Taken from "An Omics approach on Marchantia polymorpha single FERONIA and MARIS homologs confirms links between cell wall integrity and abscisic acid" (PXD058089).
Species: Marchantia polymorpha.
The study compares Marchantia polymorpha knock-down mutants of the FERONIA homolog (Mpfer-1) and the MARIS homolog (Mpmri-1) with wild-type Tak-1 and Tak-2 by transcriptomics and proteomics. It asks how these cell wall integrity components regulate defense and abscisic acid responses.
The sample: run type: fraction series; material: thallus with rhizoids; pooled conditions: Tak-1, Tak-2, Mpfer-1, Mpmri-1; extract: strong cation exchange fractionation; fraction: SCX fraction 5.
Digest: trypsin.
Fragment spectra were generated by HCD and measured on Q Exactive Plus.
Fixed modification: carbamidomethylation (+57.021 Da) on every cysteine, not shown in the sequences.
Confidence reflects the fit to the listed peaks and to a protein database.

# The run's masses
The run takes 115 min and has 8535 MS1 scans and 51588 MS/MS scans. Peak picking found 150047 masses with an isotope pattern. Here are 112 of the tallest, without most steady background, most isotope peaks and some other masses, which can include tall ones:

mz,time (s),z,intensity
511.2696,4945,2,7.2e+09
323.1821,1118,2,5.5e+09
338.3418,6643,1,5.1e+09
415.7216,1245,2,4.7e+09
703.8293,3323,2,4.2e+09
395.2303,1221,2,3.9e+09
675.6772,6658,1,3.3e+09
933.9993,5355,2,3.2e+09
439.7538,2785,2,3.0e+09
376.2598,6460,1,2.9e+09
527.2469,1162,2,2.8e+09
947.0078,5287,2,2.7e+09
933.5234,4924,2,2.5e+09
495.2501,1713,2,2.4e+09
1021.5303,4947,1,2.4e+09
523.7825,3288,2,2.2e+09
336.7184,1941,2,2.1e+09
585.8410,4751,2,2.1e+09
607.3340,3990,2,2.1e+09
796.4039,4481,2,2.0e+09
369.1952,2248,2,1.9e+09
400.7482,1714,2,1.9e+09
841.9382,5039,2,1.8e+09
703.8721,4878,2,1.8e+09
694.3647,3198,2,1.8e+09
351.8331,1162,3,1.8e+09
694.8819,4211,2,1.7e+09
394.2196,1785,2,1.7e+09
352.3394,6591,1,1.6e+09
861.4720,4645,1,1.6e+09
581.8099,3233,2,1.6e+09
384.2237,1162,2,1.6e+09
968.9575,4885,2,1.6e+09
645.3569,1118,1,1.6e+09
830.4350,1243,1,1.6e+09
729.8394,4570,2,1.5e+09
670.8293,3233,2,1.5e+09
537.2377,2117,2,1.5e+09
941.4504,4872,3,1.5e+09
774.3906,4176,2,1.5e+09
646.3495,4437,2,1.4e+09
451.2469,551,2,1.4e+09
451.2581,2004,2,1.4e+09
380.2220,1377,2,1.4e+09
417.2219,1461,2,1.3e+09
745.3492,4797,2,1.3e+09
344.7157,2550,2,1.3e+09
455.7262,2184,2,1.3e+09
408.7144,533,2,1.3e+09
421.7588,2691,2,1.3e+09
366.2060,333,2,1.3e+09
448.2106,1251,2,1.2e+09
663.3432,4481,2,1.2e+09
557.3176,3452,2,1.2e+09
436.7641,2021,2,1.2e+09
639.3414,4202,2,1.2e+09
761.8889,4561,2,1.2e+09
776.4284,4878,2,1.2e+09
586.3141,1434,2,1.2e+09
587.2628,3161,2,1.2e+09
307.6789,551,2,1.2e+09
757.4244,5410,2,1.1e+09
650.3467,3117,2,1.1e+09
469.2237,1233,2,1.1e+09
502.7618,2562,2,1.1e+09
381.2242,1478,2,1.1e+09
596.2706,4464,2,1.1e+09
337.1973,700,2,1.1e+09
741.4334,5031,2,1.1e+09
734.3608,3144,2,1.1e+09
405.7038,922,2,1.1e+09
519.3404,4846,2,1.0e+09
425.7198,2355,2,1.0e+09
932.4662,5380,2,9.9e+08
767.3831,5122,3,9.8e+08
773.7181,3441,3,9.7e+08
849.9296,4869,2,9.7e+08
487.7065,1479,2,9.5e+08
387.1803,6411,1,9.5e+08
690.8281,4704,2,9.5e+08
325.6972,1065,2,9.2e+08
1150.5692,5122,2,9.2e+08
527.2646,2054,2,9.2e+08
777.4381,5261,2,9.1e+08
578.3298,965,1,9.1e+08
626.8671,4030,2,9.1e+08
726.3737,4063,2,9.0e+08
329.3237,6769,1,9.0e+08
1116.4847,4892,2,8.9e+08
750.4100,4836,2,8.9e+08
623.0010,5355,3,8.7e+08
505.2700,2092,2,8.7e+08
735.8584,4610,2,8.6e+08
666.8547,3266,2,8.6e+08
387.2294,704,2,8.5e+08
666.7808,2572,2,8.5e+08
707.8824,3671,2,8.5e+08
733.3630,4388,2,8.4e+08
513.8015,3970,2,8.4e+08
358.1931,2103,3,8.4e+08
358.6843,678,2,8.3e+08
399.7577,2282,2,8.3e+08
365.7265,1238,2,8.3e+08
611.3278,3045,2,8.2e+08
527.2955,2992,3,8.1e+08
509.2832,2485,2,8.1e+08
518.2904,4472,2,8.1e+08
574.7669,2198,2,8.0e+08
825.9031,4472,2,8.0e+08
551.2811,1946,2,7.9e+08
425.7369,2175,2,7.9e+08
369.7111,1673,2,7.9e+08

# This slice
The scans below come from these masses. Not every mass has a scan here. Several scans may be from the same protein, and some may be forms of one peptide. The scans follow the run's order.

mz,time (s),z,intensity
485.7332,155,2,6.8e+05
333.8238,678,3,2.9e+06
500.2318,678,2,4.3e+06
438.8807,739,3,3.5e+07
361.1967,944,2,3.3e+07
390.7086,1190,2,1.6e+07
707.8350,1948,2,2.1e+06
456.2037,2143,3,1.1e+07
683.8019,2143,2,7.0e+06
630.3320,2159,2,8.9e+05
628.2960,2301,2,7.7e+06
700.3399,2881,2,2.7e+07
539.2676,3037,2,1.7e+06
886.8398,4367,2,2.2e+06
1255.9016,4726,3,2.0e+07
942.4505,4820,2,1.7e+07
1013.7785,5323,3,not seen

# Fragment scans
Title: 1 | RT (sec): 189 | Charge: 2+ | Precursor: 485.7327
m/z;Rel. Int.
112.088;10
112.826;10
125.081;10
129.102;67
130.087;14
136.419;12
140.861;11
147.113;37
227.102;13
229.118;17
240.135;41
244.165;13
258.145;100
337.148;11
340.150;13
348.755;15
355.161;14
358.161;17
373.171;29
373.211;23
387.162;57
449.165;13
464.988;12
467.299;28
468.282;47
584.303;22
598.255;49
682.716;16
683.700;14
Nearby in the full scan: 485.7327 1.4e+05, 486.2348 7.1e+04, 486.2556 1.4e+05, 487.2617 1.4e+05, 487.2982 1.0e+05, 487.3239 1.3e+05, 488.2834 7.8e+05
Leading candidate: RDDPNPEK
ID confidence: high, 85%
Source protein: CHCH domain-containing protein (Mp_4g15020, A0AAF6BA23)
Explained peaks:
- immonium R-NH3, 112.088
- y1-H2O, 129.102
- y1-NH3, 130.087
- y1, 147.113
- internal PE, 227.102
- y2-H2O, 258.145
- y3, 373.211
- b3, 387.162
- y5, 584.303
- b5, 598.255

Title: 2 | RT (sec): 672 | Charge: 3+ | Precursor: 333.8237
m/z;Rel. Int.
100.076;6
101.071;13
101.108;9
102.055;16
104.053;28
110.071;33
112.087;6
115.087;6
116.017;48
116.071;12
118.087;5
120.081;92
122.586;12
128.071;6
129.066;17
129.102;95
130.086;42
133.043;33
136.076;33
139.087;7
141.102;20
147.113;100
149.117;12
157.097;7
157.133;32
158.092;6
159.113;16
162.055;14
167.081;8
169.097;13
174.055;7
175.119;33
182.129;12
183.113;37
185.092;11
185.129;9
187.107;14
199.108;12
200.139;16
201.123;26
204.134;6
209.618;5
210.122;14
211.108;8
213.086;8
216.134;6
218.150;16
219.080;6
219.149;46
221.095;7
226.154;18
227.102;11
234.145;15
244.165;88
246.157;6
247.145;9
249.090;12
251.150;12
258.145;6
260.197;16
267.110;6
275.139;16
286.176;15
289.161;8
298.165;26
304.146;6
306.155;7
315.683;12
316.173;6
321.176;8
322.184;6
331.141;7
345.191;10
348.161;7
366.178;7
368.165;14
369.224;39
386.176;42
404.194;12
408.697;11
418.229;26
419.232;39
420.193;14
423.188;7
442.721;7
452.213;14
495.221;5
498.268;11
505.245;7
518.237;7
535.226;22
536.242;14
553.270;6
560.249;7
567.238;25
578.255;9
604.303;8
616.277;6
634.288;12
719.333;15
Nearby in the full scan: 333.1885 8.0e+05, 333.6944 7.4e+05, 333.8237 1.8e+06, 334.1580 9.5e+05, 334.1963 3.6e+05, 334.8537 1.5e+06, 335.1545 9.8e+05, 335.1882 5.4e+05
Leading candidate: DLHETCPK
ID confidence: very high, 99%
Source protein: CHCH domain-containing protein (Mp_4g15020, A0AAF6BA23)
Explained peaks:
- immonium K, 101.108
- immonium E, 102.055
- immonium H, 110.071
- y2²⁺, 122.586
- y1-H2O, 129.102
- y1-NH3, 130.086
- immonium C(cam), 133.043
- y1, 147.113
- a2, 201.123
- b2-H2O, 211.108
- y2-H2O, 226.154
- y2, 244.165
- b3, 366.178
- y6²⁺, 386.176
- y3, 404.194
- y7²⁺, 442.721
- b4, 495.221
- y4, 505.245
- b5-H2O, 578.255
- y5-H2O, 616.277
- y5, 634.288

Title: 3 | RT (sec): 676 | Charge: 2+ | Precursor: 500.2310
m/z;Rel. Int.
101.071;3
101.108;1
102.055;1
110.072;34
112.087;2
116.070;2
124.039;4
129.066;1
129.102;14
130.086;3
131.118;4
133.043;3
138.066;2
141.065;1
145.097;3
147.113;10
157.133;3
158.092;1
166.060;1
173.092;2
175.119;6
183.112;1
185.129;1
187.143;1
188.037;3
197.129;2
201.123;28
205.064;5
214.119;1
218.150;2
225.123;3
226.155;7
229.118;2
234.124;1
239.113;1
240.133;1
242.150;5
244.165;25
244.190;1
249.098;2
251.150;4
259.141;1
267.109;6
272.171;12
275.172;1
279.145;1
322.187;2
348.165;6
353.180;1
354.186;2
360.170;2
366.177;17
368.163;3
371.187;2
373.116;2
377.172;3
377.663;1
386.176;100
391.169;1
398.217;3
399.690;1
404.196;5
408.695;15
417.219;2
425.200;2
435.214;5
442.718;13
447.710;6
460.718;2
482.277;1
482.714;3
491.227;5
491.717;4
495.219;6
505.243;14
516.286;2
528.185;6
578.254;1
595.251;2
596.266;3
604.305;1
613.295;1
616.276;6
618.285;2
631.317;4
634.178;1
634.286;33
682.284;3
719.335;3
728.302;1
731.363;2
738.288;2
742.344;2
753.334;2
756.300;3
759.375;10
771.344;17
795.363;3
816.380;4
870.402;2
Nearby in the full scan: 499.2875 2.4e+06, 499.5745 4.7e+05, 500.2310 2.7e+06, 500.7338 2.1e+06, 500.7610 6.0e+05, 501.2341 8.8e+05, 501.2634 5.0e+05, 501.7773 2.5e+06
The same neutral mass as scan 2, at another charge and at about the same time. Shared peaks include that scan's b4, y1, y2, y3, y4, y5, y6²⁺ and y7²⁺.
Leading candidate: DLHETCPK
ID confidence: very high, 99%
Source protein: CHCH domain-containing protein (Mp_4g15020, A0AAF6BA23)
Explained peaks:
- immonium K, 101.108
- immonium E, 102.055
- immonium H, 110.072
- y1-H2O, 129.102
- y1-NH3, 130.086
- immonium C(cam), 133.043
- y1, 147.113
- a2, 201.123
- y2-H2O, 226.155
- b2, 229.118
- internal HE-CO, 239.113
- y2, 244.165
- internal HE-H2O, 249.098
- internal LH, 251.150
- internal HE, 267.109
- b3-H2O, 348.165
- b3, 366.177
- y6-H2O²⁺, 377.172
- y6-NH3²⁺, 377.663
- y6²⁺, 386.176
- y3, 404.196
- y7²⁺, 442.718
- parent-H2O²⁺, 491.227
- parent-NH3²⁺, 491.717
- b4, 495.219
- y4, 505.243
- internal HETC, 528.185
- b5-H2O, 578.254
- b5, 596.266
- y5-H2O, 616.276
- y5, 634.286
- a6, 728.302
- b6-H2O, 738.288
- y6-H2O, 753.334
- b6, 756.300
- y6, 771.344

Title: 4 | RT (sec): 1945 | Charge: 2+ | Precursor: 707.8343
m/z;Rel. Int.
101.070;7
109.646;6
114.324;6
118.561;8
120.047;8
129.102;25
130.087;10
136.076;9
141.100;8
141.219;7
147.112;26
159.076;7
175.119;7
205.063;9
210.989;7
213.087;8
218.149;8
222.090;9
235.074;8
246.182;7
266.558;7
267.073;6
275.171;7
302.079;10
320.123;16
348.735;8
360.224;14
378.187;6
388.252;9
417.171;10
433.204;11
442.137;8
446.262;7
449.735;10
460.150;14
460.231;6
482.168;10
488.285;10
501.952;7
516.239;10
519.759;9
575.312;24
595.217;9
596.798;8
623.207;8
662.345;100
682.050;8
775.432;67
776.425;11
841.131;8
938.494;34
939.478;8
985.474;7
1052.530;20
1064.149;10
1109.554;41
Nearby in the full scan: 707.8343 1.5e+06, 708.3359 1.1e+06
Leading candidate: ASM[Oxidation]GNYISSQNVK
ID confidence: very high, 99%
Source protein: Proteasome subunit beta (AXG93_4542s1530, A0A176W2G2)
Explained peaks:
- immonium Q, 101.070
- y1-H2O, 129.102
- y1-NH3, 130.087
- immonium Y, 136.076
- y1, 147.112
- b2, 159.076
- internal M[Oxidation]G, 205.063
- internal SM[Oxidation], 235.074
- y2, 246.182
- y3, 360.224
- internal SSQN, 417.171
- b5-NH3, 460.150
- internal M[Oxidation]GNY, 482.168
- y4, 488.285
- y5, 575.312
- b6-NH3, 623.207
- y6, 662.345
- y7, 775.432
- y8, 938.494
- y9, 1052.530
- y10, 1109.554

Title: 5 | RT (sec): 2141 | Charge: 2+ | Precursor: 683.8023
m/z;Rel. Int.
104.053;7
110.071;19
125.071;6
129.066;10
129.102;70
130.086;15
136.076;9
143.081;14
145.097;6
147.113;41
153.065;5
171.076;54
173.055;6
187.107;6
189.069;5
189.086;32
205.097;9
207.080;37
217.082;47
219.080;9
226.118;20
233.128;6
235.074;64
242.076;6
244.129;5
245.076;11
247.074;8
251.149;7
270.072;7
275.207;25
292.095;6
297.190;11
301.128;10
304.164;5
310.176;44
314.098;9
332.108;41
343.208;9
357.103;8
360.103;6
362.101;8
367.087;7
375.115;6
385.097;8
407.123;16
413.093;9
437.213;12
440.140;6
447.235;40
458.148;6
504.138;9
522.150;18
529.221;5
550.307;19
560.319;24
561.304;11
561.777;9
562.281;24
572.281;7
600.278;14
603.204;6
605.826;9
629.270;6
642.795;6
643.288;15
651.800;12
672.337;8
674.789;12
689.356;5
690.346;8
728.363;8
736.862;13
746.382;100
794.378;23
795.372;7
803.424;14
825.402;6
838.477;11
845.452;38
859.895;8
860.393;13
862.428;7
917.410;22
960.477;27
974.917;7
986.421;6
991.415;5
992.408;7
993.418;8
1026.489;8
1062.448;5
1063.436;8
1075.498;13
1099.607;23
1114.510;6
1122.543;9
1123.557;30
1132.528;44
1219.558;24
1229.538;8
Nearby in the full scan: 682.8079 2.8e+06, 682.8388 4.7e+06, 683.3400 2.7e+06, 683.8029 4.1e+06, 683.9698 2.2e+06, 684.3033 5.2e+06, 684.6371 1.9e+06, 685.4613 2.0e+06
Leading candidate: M[Oxidation]SGDDVGELHYK
ID confidence: very high, 99%
Source protein: Proteasome subunit beta (AXG93_4542s1530, A0A176W2G2)
Explained peaks:
- immonium M, 104.053
- immonium H, 110.071
- y1-H2O, 129.102
- y1-NH3, 130.086
- immonium Y, 136.076
- y1, 147.113
- b2-CH4SO, 171.076
- internal GD, 173.055
- a2, 207.080
- b2, 235.074
- internal LH, 251.149
- b3, 292.095
- internal HY, 301.128
- y2, 310.176
- internal SGDD, 375.115
- b4, 407.123
- internal GELH, 437.213
- y3, 447.235
- b5-CH4SO, 458.148
- b5-H2O, 504.138
- b5, 522.150
- b10²⁺, 529.221
- y4, 560.319
- b6-H2O, 603.204
- parent-CH4SO²⁺, 651.800
- y5-NH3, 672.337
- parent-H2O²⁺, 674.789
- y5, 689.356
- y6, 746.382
- y7, 845.452
- y8, 960.477
- y9, 1075.498
- y10-H2O, 1114.510
- y10, 1132.528
- y11, 1219.558

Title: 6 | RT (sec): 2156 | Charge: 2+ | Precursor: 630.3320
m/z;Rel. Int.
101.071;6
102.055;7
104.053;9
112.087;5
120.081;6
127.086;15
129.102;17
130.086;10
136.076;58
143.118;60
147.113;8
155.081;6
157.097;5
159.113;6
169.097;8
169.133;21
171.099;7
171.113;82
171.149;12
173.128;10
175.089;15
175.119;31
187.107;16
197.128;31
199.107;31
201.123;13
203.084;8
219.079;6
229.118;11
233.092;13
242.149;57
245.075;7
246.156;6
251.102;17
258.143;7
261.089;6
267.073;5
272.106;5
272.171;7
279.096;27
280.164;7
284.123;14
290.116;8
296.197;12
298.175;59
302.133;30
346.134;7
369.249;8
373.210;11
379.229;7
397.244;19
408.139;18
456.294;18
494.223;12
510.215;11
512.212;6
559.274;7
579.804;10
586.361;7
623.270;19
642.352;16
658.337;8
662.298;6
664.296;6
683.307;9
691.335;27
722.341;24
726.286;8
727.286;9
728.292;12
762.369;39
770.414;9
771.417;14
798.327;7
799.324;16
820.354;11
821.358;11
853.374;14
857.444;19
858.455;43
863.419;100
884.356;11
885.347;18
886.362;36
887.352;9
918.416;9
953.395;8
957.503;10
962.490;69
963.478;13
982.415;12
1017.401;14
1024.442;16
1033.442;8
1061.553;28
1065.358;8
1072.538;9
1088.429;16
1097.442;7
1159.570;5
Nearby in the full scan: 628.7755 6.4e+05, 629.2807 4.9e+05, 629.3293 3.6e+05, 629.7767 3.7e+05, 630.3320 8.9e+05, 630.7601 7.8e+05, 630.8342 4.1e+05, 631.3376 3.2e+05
Leading candidate: TPVVTASNEVSR
ID confidence: very high, 99%
Source protein: Stress response protein NST1 (Mp_4g05400, A0AAF6B6M4)
Explained peaks:
- immonium E, 102.055
- immonium R-NH3, 112.087
- a2, 171.113
- y1, 175.119
- b2, 199.107
- b3-H2O, 280.164
- internal PVV, 296.197
- b3, 298.175
- a4, 369.249
- b4-H2O, 379.229
- b4, 397.244
- y11²⁺, 579.804
- y6, 691.335
- y7, 762.369
- y8, 863.419
- y9, 962.490
- y10, 1061.553
Probable second peptide in the scan: YDEMVEAM[Oxidation]EK (2+), giving y1 147.113, b2 279.096, b3 408.139, y4 494.223, y5 623.270, y6 722.341, y7 853.374, y8 982.415, y9 1097.442

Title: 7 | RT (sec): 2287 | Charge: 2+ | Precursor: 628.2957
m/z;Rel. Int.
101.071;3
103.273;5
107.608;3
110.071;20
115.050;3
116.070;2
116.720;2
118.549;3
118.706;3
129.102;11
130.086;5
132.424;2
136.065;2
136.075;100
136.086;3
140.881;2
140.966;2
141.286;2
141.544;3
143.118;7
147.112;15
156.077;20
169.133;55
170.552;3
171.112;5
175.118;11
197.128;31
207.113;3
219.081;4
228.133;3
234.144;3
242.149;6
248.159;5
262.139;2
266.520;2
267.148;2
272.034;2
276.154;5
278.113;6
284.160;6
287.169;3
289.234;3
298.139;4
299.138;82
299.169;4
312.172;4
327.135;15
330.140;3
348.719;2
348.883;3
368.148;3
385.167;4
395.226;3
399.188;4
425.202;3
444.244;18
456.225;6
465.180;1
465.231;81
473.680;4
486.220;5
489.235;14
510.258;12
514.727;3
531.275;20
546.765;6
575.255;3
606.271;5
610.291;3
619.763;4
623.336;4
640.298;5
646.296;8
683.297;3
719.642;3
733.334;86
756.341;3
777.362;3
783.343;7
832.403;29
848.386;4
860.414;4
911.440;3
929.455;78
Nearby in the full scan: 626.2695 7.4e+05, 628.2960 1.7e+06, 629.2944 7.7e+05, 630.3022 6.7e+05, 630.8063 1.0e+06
Leading candidate: YYPVSDSPAEK
ID confidence: very high, 99%
Source protein: Proteasome subunit beta (AXG93_4542s1530, A0A176W2G2)
Explained peaks:
- y1-H2O, 129.102
- y1-NH3, 130.086
- immonium Y, 136.075
- y1, 147.112
- internal PV-CO, 169.133
- internal PV, 197.128
- y2, 276.154
- internal PVS, 284.160
- internal PAE, 298.139
- a2, 299.138
- b2, 327.135
- internal PVSD, 399.188
- y4, 444.244
- y9-H2O²⁺, 456.225
- y9²⁺, 465.231
- internal PVSDS, 486.220
- y5, 531.275
- y10²⁺, 546.765
- b5, 610.291
- y7, 733.334
- y8, 832.403
- y9-H2O, 911.440
- y9, 929.455

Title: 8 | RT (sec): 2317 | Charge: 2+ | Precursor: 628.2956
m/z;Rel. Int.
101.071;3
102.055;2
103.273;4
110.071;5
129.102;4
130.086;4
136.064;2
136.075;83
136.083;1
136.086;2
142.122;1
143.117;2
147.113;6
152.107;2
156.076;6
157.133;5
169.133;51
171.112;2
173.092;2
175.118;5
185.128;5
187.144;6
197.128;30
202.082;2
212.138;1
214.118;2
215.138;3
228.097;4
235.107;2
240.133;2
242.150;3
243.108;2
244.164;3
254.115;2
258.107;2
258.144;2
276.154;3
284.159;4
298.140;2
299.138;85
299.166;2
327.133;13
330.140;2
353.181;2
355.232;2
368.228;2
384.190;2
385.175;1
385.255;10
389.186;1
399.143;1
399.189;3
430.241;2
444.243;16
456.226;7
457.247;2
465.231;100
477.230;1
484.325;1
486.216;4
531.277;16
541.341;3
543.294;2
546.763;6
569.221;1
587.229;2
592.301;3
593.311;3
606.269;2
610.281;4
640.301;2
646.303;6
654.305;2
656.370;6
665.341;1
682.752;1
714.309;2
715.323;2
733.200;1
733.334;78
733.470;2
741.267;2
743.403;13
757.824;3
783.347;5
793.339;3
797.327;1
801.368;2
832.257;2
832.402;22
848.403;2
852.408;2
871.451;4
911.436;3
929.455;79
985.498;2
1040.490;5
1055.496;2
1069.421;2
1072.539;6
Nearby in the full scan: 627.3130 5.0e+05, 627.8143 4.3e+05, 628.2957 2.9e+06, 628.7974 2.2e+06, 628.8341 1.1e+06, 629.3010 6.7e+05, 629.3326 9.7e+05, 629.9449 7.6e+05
Same precursor as scan 7. The peaks in common include that scan's y2, y4, y5, y7, y8, y9, y9²⁺ and y10²⁺.
Leading candidate: YYPVSDSPAEK
ID confidence: very high, 99%
Source protein: Proteasome subunit beta (AXG93_4542s1530, A0A176W2G2)
Explained peaks:
- immonium E, 102.055
- y1-H2O, 129.102
- y1-NH3, 130.086
- immonium Y, 136.075
- y1, 147.113
- internal PV-CO, 169.133
- internal PV, 197.128
- y2-H2O, 258.144
- y2, 276.154
- internal PVS, 284.159
- internal PAE, 298.140
- a2, 299.138
- b2, 327.133
- internal PVSD, 399.189
- y4, 444.243
- y9-H2O²⁺, 456.226
- y9²⁺, 465.231
- internal PVSDS, 486.216
- y5, 531.277
- y10²⁺, 546.763
- b5, 610.281
- y6, 646.303
- y7-H2O, 715.323
- y7, 733.334
- y8, 832.402
- y9-H2O, 911.436
- y9, 929.455

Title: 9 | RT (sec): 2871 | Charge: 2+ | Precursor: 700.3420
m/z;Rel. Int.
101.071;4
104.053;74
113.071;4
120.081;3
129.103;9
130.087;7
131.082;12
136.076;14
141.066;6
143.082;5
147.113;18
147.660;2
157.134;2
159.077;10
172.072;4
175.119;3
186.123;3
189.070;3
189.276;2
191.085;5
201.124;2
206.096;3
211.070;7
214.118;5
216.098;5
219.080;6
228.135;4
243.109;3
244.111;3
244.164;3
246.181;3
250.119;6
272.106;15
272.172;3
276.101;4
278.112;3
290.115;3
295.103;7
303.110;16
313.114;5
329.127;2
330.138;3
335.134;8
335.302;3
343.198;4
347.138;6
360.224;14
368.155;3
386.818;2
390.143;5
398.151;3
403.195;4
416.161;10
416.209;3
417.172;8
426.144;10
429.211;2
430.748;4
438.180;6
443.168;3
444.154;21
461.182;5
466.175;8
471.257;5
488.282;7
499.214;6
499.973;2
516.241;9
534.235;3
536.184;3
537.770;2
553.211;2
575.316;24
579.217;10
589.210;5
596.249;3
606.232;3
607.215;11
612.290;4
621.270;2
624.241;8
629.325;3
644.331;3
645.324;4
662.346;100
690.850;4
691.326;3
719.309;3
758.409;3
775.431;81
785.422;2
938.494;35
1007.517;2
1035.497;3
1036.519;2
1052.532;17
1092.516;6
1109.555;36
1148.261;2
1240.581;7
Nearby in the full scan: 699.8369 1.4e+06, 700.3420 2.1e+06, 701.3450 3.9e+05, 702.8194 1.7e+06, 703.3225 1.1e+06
Leading candidate: ASMGNYISSQNVK with an M+1 precursor
ID confidence: very high, 99%
Source protein: Proteasome subunit beta (AXG93_4542s1530, A0A176W2G2)
Explained peaks:
- immonium Q, 101.071
- immonium M, 104.053
- y1-H2O, 129.103
- y1-NH3, 130.087
- a2, 131.082
- immonium Y, 136.076
- b2-H2O, 141.066
- y1, 147.113
- b2, 159.077
- internal GN, 172.072
- internal NV-CO, 186.123
- internal MG, 189.070
- internal SM-CO, 191.085
- internal IS, 201.124
- internal NV, 214.118
- internal SQ, 216.098
- internal SM, 219.080
- internal QN, 243.109
- y2, 246.181
- internal NY-CO, 250.119
- b3-H2O, 272.106
- internal SMG, 276.101
- internal NY, 278.112
- b3, 290.115
- internal MGN, 303.110
- b4-H2O, 329.127
- internal SQN, 330.138
- internal GNY, 335.134
- y3-NH3, 343.198
- b4, 347.138
- y3, 360.224
- internal SMGN, 390.143
- internal SSQN, 417.172
- internal SQNV, 429.211
- b5-H2O, 443.168
- b5-NH3, 444.154
- b5, 461.182
- internal MGNY, 466.175
- y4-NH3, 471.257
- y4, 488.282
- y5, 575.316
- a6, 596.249
- b6-H2O, 606.232
- b6-NH3, 607.215
- y11-NH3²⁺, 612.290
- b6, 624.241
- y6-H2O, 644.331
- y6-NH3, 645.324
- y6, 662.346
- parent-NH3²⁺, 691.326
- b7-H2O, 719.309
- y7-NH3, 758.409
- y7, 775.431
- y8, 938.494
- y9, 1052.532
- y10, 1109.555

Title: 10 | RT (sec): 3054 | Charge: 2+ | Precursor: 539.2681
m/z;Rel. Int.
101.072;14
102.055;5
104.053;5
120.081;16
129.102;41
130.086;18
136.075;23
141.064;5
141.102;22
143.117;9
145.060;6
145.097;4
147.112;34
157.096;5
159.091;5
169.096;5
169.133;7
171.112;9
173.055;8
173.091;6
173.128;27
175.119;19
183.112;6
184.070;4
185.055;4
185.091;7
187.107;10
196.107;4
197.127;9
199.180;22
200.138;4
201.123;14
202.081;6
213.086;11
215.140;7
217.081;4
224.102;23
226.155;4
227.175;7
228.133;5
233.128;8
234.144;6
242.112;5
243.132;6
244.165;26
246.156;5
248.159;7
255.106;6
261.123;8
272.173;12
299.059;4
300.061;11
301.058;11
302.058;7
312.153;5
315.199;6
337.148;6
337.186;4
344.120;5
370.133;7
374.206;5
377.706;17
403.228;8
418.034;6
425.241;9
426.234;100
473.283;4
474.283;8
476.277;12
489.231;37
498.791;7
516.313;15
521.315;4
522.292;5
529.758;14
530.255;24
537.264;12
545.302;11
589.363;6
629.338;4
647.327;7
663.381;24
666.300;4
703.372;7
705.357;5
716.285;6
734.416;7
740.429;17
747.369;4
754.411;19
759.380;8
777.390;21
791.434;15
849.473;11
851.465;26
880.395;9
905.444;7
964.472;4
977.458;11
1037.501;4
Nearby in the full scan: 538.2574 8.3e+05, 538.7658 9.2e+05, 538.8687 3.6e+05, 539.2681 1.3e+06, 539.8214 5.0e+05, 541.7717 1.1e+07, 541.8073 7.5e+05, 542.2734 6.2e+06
Leading candidate: DGNGAFIVER
ID confidence: high, 90%
Source protein: Stress response protein NST1 (Mp_4g05400, A0AAF6B6M4)
Explained peaks:
- immonium E, 102.055
- immonium F, 120.081
- a2, 145.060
- b2, 173.055
- y1, 175.119
- b4, 344.120
- y3, 403.228
- y4, 516.313
- y5, 663.381
- y6, 734.416
- y7, 791.434

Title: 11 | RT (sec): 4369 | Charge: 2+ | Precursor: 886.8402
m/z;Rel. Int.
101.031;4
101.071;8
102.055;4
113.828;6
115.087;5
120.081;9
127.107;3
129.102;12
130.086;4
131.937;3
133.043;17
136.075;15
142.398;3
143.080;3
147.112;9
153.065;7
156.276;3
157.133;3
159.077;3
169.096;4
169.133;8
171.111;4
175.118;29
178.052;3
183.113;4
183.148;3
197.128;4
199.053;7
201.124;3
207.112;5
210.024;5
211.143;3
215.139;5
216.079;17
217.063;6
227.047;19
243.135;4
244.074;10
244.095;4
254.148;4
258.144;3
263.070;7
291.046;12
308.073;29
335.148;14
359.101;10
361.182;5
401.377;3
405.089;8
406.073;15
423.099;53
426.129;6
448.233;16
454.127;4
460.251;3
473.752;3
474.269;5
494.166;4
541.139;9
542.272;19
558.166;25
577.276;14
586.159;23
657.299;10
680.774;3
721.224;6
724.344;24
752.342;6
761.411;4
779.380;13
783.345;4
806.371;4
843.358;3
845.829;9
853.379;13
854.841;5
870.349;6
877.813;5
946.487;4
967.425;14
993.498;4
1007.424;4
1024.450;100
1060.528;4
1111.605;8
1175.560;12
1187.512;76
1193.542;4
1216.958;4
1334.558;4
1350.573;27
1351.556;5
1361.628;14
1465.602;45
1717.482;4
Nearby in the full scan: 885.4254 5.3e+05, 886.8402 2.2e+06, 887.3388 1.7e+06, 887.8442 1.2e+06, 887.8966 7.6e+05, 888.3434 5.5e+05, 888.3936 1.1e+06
Leading candidate: CM[Oxidation]DYYGNEFELCR
ID confidence: very high, 99%
Source protein: CHCH domain-containing protein (Mp_4g15020, A0AAF6BA23)
Explained peaks:
- immonium E, 102.055
- immonium F, 120.081
- a1, 133.043
- immonium Y, 136.075
- y1, 175.118
- internal EL-CO, 215.139
- internal EL, 243.135
- b2-CH4SO, 244.074
- internal M[Oxidation]D, 263.070
- b2, 308.073
- y2, 335.148
- b3-CH4SO, 359.101
- b3-H2O, 405.089
- b3, 423.099
- internal M[Oxidation]DY, 426.129
- y3, 448.233
- a4, 558.166
- y4, 577.276
- b4, 586.159
- y5, 724.344
- y6, 853.379
- parent-CH4SO²⁺, 854.841
- y7, 967.425
- y8-NH3, 1007.424
- y8, 1024.450
- y9, 1187.512
- y10, 1350.573
- y11, 1465.602

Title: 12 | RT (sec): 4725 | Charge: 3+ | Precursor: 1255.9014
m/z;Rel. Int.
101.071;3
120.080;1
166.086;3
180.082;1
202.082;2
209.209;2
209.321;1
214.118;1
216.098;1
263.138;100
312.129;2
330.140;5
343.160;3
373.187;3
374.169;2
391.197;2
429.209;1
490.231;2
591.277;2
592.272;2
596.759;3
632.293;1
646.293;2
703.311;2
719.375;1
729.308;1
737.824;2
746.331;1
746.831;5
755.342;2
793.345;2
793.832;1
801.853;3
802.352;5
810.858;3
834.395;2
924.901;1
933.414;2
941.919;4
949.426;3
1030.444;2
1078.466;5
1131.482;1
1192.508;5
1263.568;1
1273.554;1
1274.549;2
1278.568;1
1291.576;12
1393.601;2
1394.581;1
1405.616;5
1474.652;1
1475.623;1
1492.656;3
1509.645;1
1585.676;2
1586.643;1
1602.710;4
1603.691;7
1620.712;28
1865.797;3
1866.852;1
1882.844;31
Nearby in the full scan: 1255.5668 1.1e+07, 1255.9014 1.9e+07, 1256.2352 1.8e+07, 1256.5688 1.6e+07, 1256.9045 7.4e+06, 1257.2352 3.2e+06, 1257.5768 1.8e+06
Leading candidate: RMDGWHRANGQAQHRPEDYQHCACGGPQTSVR with an M+3 precursor
ID confidence: low, 50%
Close rivals: RMDGWHRAN[Deamidated]GQAQHRPEDYQHCACGGPQTSVR with an M+2 precursor, very low, 10%
Source protein: Stress response protein NST1 (Mp_4g05400, A0AAF6B6M4), if the peptide is right
Explained peaks under the best match:
- immonium Q, 101.071
- b10²⁺, 591.277
- y11²⁺, 596.759
- b11-H2O²⁺, 646.293
- y13²⁺, 729.308
- b13-NH3²⁺, 746.331
- b13-NH3²⁺ isotope, 746.831
- y14-H2O²⁺, 801.853
- y14-NH3²⁺, 802.352
- y14²⁺, 810.858
- y11, 1192.508
- y22²⁺, 1291.576
- y14-H2O, 1602.710
- y14-NH3, 1603.691
- y14, 1620.712

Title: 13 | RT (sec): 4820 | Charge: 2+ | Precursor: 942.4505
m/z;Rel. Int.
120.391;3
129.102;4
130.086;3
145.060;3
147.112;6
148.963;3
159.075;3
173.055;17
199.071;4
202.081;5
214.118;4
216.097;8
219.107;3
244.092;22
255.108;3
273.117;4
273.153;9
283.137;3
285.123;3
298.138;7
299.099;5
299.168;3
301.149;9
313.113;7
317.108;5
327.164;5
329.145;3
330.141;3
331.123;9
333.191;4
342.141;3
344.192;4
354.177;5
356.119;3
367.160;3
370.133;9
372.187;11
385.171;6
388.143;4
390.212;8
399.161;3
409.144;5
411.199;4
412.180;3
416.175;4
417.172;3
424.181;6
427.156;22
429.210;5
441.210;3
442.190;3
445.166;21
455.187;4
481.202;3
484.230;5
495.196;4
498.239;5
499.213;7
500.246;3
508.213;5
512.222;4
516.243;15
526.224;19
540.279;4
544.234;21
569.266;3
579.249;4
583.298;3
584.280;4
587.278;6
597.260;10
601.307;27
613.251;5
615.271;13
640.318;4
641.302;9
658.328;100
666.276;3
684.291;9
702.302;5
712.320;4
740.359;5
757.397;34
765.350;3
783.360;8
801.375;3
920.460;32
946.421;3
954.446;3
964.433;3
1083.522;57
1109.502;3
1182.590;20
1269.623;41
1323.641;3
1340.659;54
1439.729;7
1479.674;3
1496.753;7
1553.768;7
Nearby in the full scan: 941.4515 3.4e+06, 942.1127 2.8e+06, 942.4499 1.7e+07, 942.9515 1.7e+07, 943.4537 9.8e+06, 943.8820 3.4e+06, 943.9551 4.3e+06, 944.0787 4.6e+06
Leading candidate: DGASGGVASVYYVGPNGWK
ID confidence: very high, 99%
Source protein: Proteasome subunit beta (AXG93_4542s1530, A0A176W2G2)
Explained peaks:
- y1-H2O, 129.102
- y1-NH3, 130.086
- a2, 145.060
- y1, 147.112
- internal AS, 159.075
- b2, 173.055
- internal SGG, 202.081
- internal GGV, 214.118
- a3, 216.097
- b3, 244.092
- internal GASG, 273.117
- internal SGGV, 301.149
- b4-H2O, 313.113
- b4, 331.123
- y2, 333.191
- b5-H2O, 370.133
- b5, 388.143
- y3, 390.212
- a6, 417.172
- b6-H2O, 427.156
- b6, 445.166
- a7, 516.243
- b7-H2O, 526.224
- b7, 544.234
- y5-NH3, 584.280
- a8, 587.278
- b8-H2O, 597.260
- y5, 601.307
- b8, 615.271
- y6-NH3, 641.302
- y6, 658.328
- b9-H2O, 684.291
- b9, 702.302
- y7, 757.397
- b10-H2O, 783.360
- b10, 801.375
- y8, 920.460
- b11-H2O, 946.421
- b11, 964.433
- y9, 1083.522
- y10, 1182.590
- y11, 1269.623
- y12-NH3, 1323.641
- y12, 1340.659
- y13, 1439.729
- y14, 1496.753
- y15, 1553.768

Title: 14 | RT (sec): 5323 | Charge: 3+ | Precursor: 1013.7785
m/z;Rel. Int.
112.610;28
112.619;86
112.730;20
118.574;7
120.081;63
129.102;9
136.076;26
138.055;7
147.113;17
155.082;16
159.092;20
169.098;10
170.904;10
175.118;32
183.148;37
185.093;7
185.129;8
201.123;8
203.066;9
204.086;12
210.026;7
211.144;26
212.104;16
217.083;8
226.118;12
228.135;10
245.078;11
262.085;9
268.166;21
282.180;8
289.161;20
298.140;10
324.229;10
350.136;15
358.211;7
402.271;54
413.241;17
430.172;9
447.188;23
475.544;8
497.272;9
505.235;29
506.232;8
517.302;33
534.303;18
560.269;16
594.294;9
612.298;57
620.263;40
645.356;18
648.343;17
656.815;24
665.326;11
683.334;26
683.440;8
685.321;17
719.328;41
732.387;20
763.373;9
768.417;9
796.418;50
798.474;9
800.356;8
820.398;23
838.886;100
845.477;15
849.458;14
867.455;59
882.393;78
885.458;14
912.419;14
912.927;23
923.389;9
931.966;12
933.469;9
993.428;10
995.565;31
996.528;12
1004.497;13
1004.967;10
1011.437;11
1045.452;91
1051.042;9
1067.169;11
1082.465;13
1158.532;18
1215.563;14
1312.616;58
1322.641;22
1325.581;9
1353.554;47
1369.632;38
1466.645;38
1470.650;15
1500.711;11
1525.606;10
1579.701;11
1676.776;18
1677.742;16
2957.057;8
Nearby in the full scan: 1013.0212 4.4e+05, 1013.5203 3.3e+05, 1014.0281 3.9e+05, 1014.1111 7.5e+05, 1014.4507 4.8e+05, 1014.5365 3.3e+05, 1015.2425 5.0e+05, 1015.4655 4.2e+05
Leading candidate: GM[Oxidation]GLSM[Oxidation]GTMIAGWDETGPGLYYVDSEGGR
ID confidence: low, 50%
Close rivals: GM[Oxidation]GLSMGTM[Oxidation]IAGWDETGPGLYYVDSEGGR, very low, 35%; GMGLSM[Oxidation]GTM[Oxidation]IAGWDETGPGLYYVDSEGGR, very low, 10%
Source protein: Proteasome subunit beta (AXG93_4542s1530, A0A176W2G2)
Explained peaks under the best match:
- immonium Y, 136.076
- immonium W, 159.092
- y1, 175.118
- internal GPG, 212.104
- b3, 262.085
- internal PGL, 268.166
- y3, 289.161
- internal AGWD, 430.172
- y5, 505.235
- internal PGLYY, 594.294
- y6, 620.263
- y12²⁺, 656.815
- y13²⁺, 685.321
- y7, 719.328
- y15²⁺, 800.356
- y8, 882.393
- b10-H2O, 993.428
- b10, 1011.437
- y9, 1045.452
- b11, 1082.465
- y10, 1158.532
- y11, 1215.563
- y12, 1312.616
- b13, 1325.581
- y13, 1369.632

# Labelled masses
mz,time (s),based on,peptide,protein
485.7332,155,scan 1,RDDPNPEK,CHCH domain-containing protein (A0AAF6BA23)
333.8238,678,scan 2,DLHETCPK,CHCH domain-containing protein (A0AAF6BA23)
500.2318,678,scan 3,DLHETCPK,CHCH domain-containing protein (A0AAF6BA23)
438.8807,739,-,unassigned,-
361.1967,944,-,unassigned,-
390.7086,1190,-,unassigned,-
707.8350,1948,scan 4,ASM[Oxidation]GNYISSQNVK,Proteasome subunit beta (A0A176W2G2)
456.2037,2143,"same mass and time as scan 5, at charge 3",M[Oxidation]SGDDVGELHYK,Proteasome subunit beta (A0A176W2G2)
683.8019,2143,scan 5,M[Oxidation]SGDDVGELHYK,Proteasome subunit beta (A0A176W2G2)
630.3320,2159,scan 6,TPVVTASNEVSR,Stress response protein NST1 (A0AAF6B6M4)
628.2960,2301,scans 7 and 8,YYPVSDSPAEK,Proteasome subunit beta (A0A176W2G2)
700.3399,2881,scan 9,ASMGNYISSQNVK with an M+1 precursor,Proteasome subunit beta (A0A176W2G2)
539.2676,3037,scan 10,DGNGAFIVER,Stress response protein NST1 (A0AAF6B6M4)
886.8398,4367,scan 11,CM[Oxidation]DYYGNEFELCR,CHCH domain-containing protein (A0AAF6BA23)
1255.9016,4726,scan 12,RMDGWHRANGQAQHRPEDYQHCACGGPQTSVR with an M+3 precursor (only a guess),"Stress response protein NST1 (A0AAF6B6M4), if the peptide is right"
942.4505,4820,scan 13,DGASGGVASVYYVGPNGWK,Proteasome subunit beta (A0A176W2G2)
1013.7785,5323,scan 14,GM[Oxidation]GLSM[Oxidation]GTMIAGWDETGPGLYYVDSEGGR (site uncertain),Proteasome subunit beta (A0A176W2G2)

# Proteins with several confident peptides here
- Scans 1, 2, 3 and 11: 3 peptides of CHCH domain-containing protein (Mp_4g15020, A0AAF6BA23). These scans cover residues 40-47, 65-72 and 80-92 of its 104 residues.
- Scans 4, 5, 7, 8, 9, 13 and 14: 5 peptides of Proteasome subunit beta (AXG93_4542s1530, A0A176W2G2). These scans cover residues 79-91, 151-179, 226-244 and 246-268 of its 279 residues.
- Scans 6 and 10: 2 peptides of Stress response protein NST1 (Mp_4g05400, A0AAF6B6M4). These scans cover residues 656-665 and 943-954 of its 1422 residues. Scan 12 may belong here too.